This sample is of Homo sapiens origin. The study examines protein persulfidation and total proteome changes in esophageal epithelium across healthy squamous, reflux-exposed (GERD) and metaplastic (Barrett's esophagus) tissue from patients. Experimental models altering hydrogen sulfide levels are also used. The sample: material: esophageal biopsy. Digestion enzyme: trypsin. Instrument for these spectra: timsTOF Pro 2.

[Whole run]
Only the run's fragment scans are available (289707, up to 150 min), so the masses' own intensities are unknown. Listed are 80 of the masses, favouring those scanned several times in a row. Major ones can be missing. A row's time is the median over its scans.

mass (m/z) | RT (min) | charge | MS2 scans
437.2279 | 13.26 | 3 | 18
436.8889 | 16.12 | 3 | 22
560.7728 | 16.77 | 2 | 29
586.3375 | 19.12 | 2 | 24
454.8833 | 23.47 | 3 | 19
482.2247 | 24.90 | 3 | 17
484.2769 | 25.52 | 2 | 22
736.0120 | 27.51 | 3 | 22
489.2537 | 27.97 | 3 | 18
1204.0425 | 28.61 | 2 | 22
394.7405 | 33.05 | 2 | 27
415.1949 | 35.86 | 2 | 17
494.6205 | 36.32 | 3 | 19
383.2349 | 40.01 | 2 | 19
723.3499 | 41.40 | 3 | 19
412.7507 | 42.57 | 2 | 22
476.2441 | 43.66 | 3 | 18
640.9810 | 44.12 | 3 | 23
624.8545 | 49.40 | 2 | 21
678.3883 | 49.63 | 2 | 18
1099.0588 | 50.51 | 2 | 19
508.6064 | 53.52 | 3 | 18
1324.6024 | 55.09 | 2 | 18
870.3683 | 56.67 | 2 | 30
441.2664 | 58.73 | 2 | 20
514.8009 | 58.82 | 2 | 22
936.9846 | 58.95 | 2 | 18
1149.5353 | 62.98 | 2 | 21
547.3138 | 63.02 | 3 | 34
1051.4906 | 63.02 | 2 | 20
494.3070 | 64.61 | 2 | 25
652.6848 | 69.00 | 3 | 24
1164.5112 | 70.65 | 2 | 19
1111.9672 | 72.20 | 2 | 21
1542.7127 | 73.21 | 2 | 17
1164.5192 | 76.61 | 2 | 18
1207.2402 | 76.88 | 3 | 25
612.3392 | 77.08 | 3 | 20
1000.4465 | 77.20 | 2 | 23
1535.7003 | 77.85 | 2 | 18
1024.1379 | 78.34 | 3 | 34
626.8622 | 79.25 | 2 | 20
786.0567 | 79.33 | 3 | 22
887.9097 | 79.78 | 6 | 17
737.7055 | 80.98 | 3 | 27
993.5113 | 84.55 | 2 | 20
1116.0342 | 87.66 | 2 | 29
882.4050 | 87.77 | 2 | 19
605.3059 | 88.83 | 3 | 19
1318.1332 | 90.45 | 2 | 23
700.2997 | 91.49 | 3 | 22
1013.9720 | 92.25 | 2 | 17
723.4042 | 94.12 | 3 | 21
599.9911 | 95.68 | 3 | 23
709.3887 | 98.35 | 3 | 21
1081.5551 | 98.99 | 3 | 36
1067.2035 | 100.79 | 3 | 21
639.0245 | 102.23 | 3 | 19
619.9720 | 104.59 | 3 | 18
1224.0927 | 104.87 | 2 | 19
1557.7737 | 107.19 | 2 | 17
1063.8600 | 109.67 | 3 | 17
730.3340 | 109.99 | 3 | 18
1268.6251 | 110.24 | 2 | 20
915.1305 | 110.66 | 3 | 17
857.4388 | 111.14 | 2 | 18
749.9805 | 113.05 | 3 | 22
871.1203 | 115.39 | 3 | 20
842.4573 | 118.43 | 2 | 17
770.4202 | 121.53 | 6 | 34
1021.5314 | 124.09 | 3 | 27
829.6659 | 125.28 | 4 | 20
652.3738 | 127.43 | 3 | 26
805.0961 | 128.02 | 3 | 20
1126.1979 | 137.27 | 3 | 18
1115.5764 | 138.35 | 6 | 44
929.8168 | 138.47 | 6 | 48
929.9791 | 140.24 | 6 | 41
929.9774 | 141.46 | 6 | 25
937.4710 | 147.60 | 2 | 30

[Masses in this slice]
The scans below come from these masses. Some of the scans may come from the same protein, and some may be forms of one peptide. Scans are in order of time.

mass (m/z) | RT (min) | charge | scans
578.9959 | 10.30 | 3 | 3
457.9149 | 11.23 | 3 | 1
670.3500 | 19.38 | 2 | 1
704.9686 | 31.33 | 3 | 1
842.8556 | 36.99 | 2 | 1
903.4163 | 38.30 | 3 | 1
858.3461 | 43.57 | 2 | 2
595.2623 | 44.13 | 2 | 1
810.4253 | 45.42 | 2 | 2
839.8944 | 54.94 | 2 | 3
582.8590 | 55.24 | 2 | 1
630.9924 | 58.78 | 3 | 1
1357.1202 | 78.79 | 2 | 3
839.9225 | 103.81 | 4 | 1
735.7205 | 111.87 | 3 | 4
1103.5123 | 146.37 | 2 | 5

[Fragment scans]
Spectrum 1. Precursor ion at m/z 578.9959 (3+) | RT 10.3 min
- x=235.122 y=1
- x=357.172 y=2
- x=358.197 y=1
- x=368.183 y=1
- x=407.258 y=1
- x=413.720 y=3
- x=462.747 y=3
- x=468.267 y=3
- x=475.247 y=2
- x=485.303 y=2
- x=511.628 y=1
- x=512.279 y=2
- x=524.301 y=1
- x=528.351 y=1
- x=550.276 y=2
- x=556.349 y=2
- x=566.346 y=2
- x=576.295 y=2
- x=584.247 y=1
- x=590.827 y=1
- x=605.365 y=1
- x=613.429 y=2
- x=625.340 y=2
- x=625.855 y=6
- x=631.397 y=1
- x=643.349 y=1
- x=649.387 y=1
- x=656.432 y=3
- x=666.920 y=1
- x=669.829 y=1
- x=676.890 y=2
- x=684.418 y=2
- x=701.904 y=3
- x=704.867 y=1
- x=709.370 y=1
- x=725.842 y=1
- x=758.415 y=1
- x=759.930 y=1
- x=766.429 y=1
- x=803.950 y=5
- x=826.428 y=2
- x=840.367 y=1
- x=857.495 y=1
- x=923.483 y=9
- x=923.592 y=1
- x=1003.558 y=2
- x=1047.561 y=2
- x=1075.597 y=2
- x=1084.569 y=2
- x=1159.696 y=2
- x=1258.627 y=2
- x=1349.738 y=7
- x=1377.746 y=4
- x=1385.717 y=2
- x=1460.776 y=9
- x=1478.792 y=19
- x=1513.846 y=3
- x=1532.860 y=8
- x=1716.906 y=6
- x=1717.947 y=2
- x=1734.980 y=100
Fragment ions:
| m/z | ion |
|---|---|
| 475.247 | y5 |
| 576.295 | y6 |
| 826.428 | y8 |
| 413.720 | y8++ |
| 923.483 | y9 |
| 625.855 | y13++ |
| 1349.738 | y14 |
| 1478.792 | y15 |
| 803.950 | y16++ |
| 485.303 | b4 |
| 556.349 | b5 |
| 1159.696 | b11 |
| 701.904 | b14++ |
| 766.429 | b15++ |
| 1460.776 | y15-H2O |
| 1513.846 | b15-H2O |
| 1734.980 | p |
| 357.172 | EVAG internal |
Ranked matches: {"KKEVAGAKPHITAAEGK": "99%"}

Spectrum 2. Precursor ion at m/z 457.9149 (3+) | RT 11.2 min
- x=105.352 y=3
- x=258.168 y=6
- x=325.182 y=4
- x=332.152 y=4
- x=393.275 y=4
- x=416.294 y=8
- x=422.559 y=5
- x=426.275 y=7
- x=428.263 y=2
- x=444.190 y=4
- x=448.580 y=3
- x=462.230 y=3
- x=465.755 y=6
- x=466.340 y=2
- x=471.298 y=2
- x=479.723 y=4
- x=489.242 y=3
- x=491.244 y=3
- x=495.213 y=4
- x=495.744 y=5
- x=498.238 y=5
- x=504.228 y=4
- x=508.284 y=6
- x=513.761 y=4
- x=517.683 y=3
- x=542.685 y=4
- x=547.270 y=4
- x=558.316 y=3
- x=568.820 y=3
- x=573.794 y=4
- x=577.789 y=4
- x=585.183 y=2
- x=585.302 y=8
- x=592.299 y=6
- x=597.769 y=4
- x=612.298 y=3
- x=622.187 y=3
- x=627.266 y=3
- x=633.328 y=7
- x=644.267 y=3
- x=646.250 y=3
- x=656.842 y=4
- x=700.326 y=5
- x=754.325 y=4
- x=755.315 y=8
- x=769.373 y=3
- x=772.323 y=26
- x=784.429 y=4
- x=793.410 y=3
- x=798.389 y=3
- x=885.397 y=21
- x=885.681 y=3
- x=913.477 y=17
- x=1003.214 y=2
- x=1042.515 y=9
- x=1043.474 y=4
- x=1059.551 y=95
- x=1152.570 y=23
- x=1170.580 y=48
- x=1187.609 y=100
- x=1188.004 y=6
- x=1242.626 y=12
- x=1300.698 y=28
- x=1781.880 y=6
Fragment ions:
| m/z | ion |
|---|---|
| 416.294 | y3 |
| 465.755 | y7++ |
| 1059.551 | y8 |
| 1187.609 | y9 |
| 1300.698 | y10 |
| 784.429 | y6-NH3 |
| 913.477 | y7-NH3 |
| 1042.515 | y8-NH3 |
| 1170.580 | y9-NH3 |
| 585.302 | y9-H2O++ |
Ranked matches: {"ALQEENRDLRK": "99%"}

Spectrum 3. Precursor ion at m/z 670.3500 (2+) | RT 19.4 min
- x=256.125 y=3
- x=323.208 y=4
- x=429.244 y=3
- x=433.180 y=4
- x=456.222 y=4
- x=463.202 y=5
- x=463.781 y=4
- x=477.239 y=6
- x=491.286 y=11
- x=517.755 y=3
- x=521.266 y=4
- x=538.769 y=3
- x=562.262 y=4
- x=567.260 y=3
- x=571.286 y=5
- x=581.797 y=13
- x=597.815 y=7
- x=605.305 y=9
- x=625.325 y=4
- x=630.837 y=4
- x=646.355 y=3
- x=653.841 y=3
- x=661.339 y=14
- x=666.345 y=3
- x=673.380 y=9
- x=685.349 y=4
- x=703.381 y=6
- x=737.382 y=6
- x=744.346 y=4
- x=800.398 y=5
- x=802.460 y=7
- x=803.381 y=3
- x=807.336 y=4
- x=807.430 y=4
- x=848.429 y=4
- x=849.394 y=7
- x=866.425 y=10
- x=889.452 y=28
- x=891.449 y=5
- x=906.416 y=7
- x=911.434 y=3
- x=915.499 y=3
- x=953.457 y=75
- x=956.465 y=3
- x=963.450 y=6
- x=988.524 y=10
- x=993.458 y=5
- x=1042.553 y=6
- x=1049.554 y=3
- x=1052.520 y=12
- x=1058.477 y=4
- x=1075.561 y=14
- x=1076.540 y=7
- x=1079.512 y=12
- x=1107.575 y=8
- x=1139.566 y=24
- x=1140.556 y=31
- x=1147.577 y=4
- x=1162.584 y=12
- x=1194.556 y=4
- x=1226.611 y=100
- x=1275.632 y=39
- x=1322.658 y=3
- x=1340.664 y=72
Fragment ions:
| m/z | ion |
|---|---|
| 491.286 | y4 |
| 737.382 | y6 |
| 866.425 | y7 |
| 953.457 | y8 |
| 477.239 | y8++ |
| 1052.520 | y9 |
| 1139.566 | y10 |
| 1226.611 | y11 |
| 849.394 | b8 |
| 848.429 | y7-H2O |
| 988.524 | y9-CH4SO |
| 517.755 | y9-H2O++ |
| 1075.561 | y10-CH4SO |
| 1162.584 | y11-CH4SO |
| 661.339 | p-H2O++ |
Ranked matches: {"ISSVSEVM[+15.9949]KESK": "90%"}

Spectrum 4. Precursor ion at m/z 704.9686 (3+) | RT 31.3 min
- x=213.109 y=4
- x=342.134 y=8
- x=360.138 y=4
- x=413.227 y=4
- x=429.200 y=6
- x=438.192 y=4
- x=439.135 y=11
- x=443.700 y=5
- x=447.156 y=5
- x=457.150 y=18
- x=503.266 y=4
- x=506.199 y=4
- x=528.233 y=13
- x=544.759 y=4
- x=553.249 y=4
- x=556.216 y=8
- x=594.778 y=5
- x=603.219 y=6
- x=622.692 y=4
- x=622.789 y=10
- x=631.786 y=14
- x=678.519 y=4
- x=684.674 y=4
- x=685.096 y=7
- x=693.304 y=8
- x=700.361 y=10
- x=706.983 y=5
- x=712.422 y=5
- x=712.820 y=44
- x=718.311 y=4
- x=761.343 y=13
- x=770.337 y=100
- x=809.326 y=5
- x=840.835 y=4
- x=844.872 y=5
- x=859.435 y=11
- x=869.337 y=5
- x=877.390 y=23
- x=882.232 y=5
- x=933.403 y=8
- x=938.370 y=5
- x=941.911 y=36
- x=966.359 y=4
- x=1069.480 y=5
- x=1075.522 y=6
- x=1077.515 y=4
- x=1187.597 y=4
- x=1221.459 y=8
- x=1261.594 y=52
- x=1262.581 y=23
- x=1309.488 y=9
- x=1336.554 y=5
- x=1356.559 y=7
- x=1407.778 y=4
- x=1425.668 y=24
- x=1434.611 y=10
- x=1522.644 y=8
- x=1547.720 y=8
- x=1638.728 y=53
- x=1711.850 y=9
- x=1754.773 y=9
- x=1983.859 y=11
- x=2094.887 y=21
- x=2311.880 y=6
Fragment ions:
| m/z | ion |
|---|---|
| 859.435 | y7 |
| 1075.522 | y9 |
| 1261.594 | y11 |
| 712.820 | y12++ |
| 770.337 | y13++ |
| 1638.728 | y14 |
| 877.390 | y15++ |
| 941.911 | y16++ |
| 1983.859 | y17 |
| 360.138 | b3 |
| 622.789 | y11-NH3++ |
| 1522.644 | y13-NH3 |
| 761.343 | y13-H2O++ |
| 933.403 | y16-NH3++ |
| 342.134 | b3-H2O |
| 457.150 | b4-H2O |
| 556.216 | b5-H2O |
| 413.227 | FHK internal |
Ranked matches: {"ETEDVDYGETDFHKQDGK": "99%"}

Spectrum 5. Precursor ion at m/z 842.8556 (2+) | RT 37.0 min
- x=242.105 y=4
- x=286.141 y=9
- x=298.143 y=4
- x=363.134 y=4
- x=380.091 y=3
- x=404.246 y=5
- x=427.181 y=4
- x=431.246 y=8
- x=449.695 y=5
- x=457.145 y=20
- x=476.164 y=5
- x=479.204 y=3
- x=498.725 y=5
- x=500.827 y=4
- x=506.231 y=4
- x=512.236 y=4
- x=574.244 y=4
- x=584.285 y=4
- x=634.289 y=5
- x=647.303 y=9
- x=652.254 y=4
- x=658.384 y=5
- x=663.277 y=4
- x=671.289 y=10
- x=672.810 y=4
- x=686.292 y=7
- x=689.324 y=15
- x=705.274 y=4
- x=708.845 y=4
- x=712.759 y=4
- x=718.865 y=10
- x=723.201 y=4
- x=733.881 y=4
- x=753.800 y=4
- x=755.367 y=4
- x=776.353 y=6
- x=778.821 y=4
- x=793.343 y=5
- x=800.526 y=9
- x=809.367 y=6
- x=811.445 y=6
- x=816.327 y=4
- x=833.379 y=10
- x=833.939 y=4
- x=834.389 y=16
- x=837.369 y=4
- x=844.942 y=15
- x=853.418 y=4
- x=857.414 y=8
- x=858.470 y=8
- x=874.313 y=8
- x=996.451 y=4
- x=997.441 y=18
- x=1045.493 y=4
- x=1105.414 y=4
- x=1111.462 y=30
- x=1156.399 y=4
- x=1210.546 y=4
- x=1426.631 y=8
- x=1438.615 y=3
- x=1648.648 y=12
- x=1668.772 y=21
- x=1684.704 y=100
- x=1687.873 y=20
Compared with scan 4, this peptide measures about 428.19 Da lighter. Moved by the same mass, divided by the ion's charge: scan 4's y7 to 431.246 (y3 here), y12++ to 498.725 (y8++ here), y14 to 1210.546 (y10 here).
Fragment ions:
| m/z | ion |
|---|---|
| 431.246 | y3 |
| 647.303 | y5 |
| 776.353 | y6 |
| 833.379 | y7 |
| 996.451 | y8 |
| 498.725 | y8++ |
| 1111.462 | y9 |
| 1210.546 | y10 |
| 663.277 | y11++ |
| 574.244 | b5 |
| 1684.704 | p |
Ranked matches: {"ETEDVDYGETDFHK": "99%"}

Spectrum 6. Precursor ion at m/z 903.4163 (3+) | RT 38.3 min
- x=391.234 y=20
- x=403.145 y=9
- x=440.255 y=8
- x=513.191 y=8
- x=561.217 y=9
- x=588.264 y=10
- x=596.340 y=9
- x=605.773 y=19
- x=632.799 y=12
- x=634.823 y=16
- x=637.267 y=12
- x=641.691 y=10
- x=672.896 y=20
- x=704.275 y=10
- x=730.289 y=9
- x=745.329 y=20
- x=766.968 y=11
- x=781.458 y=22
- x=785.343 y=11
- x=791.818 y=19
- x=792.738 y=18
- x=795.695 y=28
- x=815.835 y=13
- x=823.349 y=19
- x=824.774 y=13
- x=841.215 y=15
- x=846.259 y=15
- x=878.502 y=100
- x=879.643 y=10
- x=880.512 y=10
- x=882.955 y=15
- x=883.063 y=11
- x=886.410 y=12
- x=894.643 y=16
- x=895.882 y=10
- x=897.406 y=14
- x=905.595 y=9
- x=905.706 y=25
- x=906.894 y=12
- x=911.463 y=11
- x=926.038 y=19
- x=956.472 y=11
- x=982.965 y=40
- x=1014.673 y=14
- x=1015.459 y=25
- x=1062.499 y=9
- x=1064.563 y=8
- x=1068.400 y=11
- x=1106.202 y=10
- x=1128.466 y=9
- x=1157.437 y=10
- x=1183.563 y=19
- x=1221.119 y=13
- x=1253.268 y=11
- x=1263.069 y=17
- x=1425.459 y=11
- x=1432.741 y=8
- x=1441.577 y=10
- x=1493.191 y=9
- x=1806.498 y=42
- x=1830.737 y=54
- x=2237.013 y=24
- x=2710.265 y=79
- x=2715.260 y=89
Fragment ions:
| m/z | ion |
|---|---|
| 781.458 | y8 |
| 391.234 | y8++ |
| 878.502 | y9 |
| 1064.563 | y11 |
| 2237.013 | y22 |
| 745.329 | b8 |
| 1830.737 | b18 |
| 596.340 | y6-NH3 |
| 897.406 | p-H2O+++ |
| 403.145 | SAED internal |
Ranked matches: {"LASAEDSAPADKDEDEGEPPAQAPVAK": "60%", "anything else": "40%"}

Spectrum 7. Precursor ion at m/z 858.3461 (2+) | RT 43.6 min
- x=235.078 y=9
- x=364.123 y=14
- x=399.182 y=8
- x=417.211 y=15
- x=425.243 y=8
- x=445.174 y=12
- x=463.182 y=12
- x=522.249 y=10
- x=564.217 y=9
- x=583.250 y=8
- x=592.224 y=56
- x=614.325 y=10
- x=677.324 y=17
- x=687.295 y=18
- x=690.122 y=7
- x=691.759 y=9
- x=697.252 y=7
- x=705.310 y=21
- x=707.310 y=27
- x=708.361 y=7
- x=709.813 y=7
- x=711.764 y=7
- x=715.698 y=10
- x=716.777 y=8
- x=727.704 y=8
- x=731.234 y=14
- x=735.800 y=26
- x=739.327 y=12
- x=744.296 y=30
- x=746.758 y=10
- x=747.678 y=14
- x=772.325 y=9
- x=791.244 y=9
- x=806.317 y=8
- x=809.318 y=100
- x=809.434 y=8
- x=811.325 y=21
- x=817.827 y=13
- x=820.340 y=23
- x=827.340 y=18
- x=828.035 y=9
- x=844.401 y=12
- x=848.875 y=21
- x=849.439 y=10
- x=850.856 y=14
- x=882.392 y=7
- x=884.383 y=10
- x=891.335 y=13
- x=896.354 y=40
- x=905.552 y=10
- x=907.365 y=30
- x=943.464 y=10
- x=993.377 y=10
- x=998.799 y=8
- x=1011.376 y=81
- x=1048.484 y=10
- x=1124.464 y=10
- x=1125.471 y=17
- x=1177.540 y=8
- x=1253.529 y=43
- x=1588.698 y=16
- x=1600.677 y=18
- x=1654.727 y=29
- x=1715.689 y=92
Fragment ions:
| m/z | ion |
|---|---|
| 809.318 | y6 |
| 896.354 | y7 |
| 1011.376 | y8 |
| 1124.464 | y9 |
| 1253.529 | y10 |
| 744.296 | y12++ |
| 1600.677 | y13 |
| 463.182 | b4 |
| 592.224 | b5 |
| 705.310 | b6 |
| 820.340 | b7 |
| 907.365 | b8 |
| 993.377 | y8-H2O |
| 691.759 | y11-H2O++ |
| 399.182 | b4-CH4SO |
| 445.174 | b4-H2O |
| 687.295 | b6-H2O |
| 1715.689 | p |
Ranked matches: {"DISM[+15.9949]EIDSPENM[+31.9898]MR": "45%", "DISM[+15.9949]EIDSPENMM[+31.9898]R": "40%", "anything else": "15%"}

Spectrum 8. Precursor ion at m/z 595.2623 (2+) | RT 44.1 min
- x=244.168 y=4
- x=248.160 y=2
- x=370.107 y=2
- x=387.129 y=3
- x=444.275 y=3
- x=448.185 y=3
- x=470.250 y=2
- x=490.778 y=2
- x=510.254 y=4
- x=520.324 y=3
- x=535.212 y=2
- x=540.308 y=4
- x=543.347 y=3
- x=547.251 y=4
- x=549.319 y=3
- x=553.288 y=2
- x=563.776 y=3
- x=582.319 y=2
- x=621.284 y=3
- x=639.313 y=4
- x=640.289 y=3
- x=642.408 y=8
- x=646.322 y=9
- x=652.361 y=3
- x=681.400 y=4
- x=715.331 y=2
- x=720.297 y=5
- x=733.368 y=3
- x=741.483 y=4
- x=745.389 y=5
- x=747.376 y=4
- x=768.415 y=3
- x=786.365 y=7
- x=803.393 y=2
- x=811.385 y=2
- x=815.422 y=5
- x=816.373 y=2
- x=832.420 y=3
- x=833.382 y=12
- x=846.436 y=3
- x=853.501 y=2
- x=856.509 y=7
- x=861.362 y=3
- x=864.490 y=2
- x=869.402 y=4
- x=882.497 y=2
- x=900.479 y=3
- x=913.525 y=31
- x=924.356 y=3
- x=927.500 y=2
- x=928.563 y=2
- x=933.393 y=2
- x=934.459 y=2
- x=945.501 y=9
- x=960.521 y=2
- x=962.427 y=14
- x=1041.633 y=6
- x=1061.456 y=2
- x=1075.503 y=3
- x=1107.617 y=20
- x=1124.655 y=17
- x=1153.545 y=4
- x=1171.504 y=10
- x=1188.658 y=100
Fragment ions:
| m/z | ion |
|---|---|
| 248.160 | y2 |
| 510.254 | y4 |
| 786.365 | y6 |
| 933.393 | y7 |
| 1061.456 | y8 |
| 621.284 | y5-H2O |
| 869.402 | y7-CH4SO |
| 387.129 | b3-NH3 |
| 924.356 | b7-H2O |
Ranked matches: {"QQM[+15.9949]FEFDTK": "90%"}
Apparently also in the isolation window: M[+15.9949]KGDVVVSLPK (2+), giving b4 448.185, y5 543.347, b5 547.251, b6 646.322, y7 741.483, b7 745.389, b8 832.420, y8 856.509, b9 945.501, y10 1041.633

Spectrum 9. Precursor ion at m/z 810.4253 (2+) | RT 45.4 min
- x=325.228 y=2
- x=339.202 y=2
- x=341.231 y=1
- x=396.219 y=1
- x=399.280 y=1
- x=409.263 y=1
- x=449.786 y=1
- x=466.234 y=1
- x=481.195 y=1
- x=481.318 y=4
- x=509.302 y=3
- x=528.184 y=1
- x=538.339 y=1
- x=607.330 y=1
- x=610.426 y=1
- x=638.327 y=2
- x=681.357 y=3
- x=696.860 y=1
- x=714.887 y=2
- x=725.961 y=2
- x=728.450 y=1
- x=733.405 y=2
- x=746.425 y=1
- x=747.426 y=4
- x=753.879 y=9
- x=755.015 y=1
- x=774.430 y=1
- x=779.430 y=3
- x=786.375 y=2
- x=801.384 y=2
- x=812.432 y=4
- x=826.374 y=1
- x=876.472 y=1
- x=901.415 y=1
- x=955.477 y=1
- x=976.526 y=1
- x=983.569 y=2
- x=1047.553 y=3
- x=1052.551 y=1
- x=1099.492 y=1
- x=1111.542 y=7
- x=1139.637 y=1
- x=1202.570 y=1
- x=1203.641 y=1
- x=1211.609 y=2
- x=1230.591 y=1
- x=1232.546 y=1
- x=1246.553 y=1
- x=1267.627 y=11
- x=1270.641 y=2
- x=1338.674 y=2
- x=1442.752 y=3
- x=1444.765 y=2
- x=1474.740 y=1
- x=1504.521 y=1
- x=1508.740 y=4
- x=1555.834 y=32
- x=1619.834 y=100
Fragment ions:
| m/z | ion |
|---|---|
| 1111.542 | y10 |
| 1267.627 | y12 |
| 1338.674 | y13 |
| 753.879 | y15++ |
| 509.302 | b6 |
| 681.357 | b8 |
| 1246.553 | b13 |
| 1442.752 | y15-CH4SO |
| 1619.834 | p |
Ranked matches: {"LPAAGVGDM[+15.9949]VM[+15.9949]ATVKK": "90%"}

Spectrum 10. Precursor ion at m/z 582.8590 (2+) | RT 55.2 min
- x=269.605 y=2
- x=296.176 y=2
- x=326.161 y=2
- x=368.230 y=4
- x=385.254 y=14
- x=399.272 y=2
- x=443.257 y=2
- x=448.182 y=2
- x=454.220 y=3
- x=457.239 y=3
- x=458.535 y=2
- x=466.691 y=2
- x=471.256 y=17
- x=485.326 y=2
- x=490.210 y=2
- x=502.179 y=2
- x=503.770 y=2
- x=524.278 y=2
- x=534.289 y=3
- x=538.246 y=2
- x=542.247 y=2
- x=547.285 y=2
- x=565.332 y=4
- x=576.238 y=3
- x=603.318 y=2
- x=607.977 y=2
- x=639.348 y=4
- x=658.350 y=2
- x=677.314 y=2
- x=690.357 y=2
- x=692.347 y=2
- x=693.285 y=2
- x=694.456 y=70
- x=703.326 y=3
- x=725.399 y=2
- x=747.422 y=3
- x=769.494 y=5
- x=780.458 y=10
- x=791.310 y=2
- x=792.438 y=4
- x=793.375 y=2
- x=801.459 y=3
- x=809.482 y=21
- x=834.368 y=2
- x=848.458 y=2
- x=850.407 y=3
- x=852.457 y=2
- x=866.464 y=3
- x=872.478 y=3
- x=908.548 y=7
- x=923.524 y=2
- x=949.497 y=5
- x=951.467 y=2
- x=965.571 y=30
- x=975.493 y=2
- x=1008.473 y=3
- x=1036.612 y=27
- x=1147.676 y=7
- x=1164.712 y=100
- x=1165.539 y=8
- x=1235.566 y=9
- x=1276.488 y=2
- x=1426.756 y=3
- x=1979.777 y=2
Fragment ions:
| m/z | ion |
|---|---|
| 385.254 | y3 |
| 694.456 | y6 |
| 809.482 | y7 |
| 908.548 | y8 |
| 965.571 | y9 |
| 1036.612 | y10 |
| 471.256 | b5 |
| 780.458 | b8 |
| 368.230 | y3-NH3 |
| 443.257 | a5 |
Ranked matches: {"KAGVDPLVPLR": "99%"}

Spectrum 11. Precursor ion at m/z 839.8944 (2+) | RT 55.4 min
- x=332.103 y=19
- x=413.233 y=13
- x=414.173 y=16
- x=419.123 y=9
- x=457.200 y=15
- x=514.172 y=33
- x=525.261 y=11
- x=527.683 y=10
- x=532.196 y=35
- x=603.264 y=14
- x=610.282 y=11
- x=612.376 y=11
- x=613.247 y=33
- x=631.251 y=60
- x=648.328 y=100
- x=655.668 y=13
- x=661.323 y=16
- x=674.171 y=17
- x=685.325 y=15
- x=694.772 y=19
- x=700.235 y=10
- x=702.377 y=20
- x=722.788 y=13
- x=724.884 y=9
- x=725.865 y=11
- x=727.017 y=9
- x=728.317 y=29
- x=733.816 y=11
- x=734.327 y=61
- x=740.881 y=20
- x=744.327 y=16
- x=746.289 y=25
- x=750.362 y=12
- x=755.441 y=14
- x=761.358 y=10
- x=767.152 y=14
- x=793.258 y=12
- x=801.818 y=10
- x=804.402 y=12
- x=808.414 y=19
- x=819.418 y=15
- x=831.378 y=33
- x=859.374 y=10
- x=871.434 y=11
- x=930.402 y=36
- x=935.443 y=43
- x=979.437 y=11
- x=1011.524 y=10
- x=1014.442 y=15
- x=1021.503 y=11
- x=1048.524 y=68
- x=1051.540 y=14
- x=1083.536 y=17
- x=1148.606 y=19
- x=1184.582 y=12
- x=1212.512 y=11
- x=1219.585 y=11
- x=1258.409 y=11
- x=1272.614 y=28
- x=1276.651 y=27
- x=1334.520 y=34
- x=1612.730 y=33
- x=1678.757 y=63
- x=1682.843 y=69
Fragment ions:
| m/z | ion |
|---|---|
| 648.328 | y6 |
| 935.443 | y9 |
| 1048.524 | y10 |
| 1276.651 | y12 |
| 332.103 | b3 |
| 532.196 | b5 |
| 631.251 | b6 |
| 744.327 | b7 |
| 859.374 | b8 |
| 930.402 | b9 |
| 514.172 | b5-H2O |
| 613.247 | b6-H2O |
| 831.378 | p-NH3++ |
| 413.233 | AEVL internal |
Ranked matches: {"SEDAEVLDATPSGIM[+15.9949]K": "99%"}

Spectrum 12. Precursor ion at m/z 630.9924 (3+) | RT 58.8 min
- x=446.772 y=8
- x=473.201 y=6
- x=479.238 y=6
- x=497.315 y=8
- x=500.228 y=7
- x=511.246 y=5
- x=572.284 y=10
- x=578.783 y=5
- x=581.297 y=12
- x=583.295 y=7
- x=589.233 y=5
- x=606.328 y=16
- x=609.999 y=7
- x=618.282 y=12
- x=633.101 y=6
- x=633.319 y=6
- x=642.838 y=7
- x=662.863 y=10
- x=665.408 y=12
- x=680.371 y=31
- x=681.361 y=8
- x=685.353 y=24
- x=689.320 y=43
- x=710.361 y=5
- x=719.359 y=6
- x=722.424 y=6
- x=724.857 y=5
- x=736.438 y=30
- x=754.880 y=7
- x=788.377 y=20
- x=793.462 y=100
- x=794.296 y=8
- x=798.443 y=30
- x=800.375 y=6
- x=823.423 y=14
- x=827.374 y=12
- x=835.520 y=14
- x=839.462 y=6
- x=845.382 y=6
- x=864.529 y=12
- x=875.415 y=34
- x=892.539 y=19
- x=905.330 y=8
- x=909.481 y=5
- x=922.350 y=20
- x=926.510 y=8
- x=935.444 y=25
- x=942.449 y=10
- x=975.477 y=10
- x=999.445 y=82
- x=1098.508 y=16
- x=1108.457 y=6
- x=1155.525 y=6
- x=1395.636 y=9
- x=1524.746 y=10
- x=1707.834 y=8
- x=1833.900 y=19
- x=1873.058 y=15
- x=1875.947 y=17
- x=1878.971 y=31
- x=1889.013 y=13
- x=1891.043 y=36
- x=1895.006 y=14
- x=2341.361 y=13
Fragment ions:
| m/z | ion |
|---|---|
| 581.297 | y5 |
| 680.371 | y6 |
| 999.445 | y9 |
| 500.228 | y9++ |
| 1098.508 | y10 |
| 1155.525 | y11 |
| 497.315 | b4 |
| 665.408 | b6 |
| 736.438 | b7 |
| 793.462 | b8 |
| 892.539 | b9 |
| 446.772 | b9++ |
| 935.444 | y9-CH4SO |
| 689.320 | y14-NH3++ |
| 823.423 | y16-H2O++ |
Ranked matches: {"LNRLPAAGVGDM[+15.9949]VM[+31.9898]ATVK": "40%", "anything else": "60%"}

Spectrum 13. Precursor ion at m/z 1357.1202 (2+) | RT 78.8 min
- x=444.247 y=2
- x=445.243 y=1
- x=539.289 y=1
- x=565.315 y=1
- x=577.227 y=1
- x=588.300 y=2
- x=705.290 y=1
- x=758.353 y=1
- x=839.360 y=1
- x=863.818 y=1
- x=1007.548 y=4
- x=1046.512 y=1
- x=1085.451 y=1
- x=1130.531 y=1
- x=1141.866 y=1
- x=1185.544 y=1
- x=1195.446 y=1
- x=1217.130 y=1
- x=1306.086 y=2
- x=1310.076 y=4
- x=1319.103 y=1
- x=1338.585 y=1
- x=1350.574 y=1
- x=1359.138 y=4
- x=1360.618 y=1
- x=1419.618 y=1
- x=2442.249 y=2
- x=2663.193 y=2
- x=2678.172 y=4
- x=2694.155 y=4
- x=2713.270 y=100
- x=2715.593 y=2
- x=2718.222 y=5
Fragment ions:
| m/z | ion |
|---|---|
| 444.247 | y4 |
| 1007.548 | y10 |
| 577.227 | b5 |
| 705.290 | b6 |
| 1419.618 | b13 |
| 2713.270 | p |
Ranked matches: {"M[+15.9949]DSNIQGIENPGFEASPPAQGIPEAK": "60%", "anything else": "40%"}

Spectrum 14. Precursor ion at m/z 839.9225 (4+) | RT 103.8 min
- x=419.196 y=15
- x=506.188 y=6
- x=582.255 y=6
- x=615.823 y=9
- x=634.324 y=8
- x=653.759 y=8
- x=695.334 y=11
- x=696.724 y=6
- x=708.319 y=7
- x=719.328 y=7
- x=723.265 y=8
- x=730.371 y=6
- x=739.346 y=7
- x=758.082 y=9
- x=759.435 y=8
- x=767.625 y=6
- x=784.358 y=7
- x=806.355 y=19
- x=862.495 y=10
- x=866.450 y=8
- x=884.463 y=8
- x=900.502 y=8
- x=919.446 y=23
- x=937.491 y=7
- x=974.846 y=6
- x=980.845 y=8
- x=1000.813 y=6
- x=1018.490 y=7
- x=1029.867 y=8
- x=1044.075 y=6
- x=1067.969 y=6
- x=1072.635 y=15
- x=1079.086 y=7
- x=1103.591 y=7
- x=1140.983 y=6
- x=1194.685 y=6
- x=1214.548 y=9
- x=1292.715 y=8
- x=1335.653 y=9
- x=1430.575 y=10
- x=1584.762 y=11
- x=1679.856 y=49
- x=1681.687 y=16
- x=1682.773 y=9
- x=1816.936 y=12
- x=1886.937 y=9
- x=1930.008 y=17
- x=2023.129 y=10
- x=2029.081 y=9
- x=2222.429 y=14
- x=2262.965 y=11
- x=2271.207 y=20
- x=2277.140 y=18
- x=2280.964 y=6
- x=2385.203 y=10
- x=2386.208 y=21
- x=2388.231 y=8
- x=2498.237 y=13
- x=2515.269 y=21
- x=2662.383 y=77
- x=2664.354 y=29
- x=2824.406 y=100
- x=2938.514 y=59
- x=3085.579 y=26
Fragment ions:
| m/z | ion |
|---|---|
| 900.502 | y10 |
| 1816.936 | y18 |
| 1930.008 | y19 |
| 2029.081 | y20 |
| 1079.086 | y22++ |
| 2271.207 | y23 |
| 2386.208 | y24 |
| 2515.269 | y25 |
| 2662.383 | y26 |
| 2938.514 | y28 |
| 3085.579 | y29 |
| 419.196 | b4 |
| 695.334 | b6 |
| 2498.237 | y25-NH3 |
| 1018.490 | b19-NH3++ |
| 506.188 | FEDN internal |
Ranked matches: {"DGVFLYFEDNAGVIVNNKGEM[+15.9949]KGSAITGPVAK": "90%"}

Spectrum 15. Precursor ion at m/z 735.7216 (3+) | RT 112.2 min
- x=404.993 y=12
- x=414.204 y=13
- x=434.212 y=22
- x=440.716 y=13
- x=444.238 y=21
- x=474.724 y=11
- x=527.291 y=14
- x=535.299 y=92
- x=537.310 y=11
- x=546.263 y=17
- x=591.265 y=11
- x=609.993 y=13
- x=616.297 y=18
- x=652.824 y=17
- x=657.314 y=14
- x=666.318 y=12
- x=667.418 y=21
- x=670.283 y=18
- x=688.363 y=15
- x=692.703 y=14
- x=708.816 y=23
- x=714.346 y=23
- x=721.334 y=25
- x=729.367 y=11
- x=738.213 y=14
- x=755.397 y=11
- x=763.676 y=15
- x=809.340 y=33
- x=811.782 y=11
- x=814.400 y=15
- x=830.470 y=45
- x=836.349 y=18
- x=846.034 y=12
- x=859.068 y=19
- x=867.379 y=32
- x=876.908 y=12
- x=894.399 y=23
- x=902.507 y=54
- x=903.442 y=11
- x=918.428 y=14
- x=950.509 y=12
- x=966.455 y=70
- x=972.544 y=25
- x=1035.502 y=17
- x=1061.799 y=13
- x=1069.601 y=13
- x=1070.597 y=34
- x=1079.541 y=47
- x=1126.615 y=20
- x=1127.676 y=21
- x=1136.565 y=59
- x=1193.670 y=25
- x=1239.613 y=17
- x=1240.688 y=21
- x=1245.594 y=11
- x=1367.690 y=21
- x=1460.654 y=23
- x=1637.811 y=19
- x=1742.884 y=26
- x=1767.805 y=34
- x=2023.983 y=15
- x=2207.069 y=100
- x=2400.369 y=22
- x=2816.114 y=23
Fragment ions:
| m/z | ion |
|---|---|
| 667.418 | y6 |
| 830.470 | y7 |
| 972.544 | y9 |
| 1069.601 | y10 |
| 535.299 | y10++ |
| 1126.615 | y11 |
| 444.238 | b4 |
| 867.379 | b7 |
| 966.455 | b8 |
| 1079.541 | b9 |
| 1136.565 | b10 |
| 652.824 | b12++ |
| 688.363 | b13++ |
| 474.724 | b8-H2O++ |
Ranked matches: {"SDKLFEM[+15.9949]VLGPAAYNVPLPK": "90%"}

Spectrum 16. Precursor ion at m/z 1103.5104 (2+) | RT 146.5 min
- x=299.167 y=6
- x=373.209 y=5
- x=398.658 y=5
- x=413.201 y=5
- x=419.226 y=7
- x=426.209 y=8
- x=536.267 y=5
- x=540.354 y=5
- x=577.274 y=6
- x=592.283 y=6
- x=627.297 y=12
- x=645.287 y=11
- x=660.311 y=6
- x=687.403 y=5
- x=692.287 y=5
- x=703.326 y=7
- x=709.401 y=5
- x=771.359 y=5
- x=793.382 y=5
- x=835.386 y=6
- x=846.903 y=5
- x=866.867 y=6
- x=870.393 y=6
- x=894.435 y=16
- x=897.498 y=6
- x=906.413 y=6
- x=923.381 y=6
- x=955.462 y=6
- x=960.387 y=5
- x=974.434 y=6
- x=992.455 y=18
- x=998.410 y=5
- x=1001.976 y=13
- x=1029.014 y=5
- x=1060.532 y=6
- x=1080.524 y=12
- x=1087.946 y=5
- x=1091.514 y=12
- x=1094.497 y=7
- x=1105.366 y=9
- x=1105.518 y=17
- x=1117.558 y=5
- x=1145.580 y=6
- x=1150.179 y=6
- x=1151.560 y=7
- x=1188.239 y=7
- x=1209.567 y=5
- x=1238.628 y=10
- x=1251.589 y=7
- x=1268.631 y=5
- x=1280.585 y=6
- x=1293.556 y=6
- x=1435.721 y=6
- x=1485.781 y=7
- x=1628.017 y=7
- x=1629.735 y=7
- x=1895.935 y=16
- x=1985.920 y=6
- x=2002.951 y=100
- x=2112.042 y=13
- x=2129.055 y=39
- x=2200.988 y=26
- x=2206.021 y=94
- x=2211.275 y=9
Fragment ions: none
Ranked matches: unassigned

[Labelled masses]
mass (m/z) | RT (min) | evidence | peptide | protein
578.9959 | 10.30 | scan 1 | KKEVAGAKPHITAAEGK | IMMT
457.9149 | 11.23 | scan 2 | ALQEENRDLRK | CCDC6
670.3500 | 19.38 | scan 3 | ISSVSEVM[+15.9949]KESK | IMMT
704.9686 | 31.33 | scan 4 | ETEDVDYGETDFHKQDGK | TMEM40
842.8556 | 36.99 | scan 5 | ETEDVDYGETDFHK | TMEM40
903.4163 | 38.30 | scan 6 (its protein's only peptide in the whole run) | LASAEDSAPADKDEDEGEPPAQAPVAK (uncertain) | CC2D1B, if the peptide is right (rests on one peptide)
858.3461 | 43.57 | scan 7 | DISM[+15.9949]EIDSPENM[+31.9898]MR (site uncertain) | CCDC6
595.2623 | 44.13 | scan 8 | QQM[+15.9949]FEFDTK | UCHL5
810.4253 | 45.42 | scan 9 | LPAAGVGDM[+15.9949]VM[+15.9949]ATVKK | RPL23
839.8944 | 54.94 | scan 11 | SEDAEVLDATPSGIM[+15.9949]K | WDR44
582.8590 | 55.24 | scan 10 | KAGVDPLVPLR | NAGK
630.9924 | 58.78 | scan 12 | LNRLPAAGVGDM[+15.9949]VM[+31.9898]ATVK (only a guess) | RPL23, if the peptide is right
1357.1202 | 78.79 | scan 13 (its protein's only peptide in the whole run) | M[+15.9949]DSNIQGIENPGFEASPPAQGIPEAK (uncertain) | VSIR, if the peptide is right (rests on one peptide)
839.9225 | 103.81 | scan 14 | DGVFLYFEDNAGVIVNNKGEM[+15.9949]KGSAITGPVAK | RPL23
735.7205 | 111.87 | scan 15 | SDKLFEM[+15.9949]VLGPAAYNVPLPK | IMMT
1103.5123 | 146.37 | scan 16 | unknown | -

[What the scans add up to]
- Scans 1, 3 and 15: 3 peptides of MICOS complex subunit MIC60 (IMMT, Q16891). These scans cover residues 82-101, 111-122 and 314-330 of its 758 residues.
- Scans 2 and 7: 2 peptides of Coiled-coil domain-containing protein 6 (CCDC6, Q16204). These scans cover residues 86-96 and 247-260 of its 474 residues.
- Scans 4 and 5: 2 peptides of Transmembrane protein 40 (TMEM40, Q8WWA1). These scans cover residues 19-36 of its 233 residues.
- Scans 9 and 14: 2 peptides of Large ribosomal subunit protein uL14 (RPL23, P62829). These scans cover residues 52-67 and 92-123 of its 140 residues. Scan 12 may belong here too.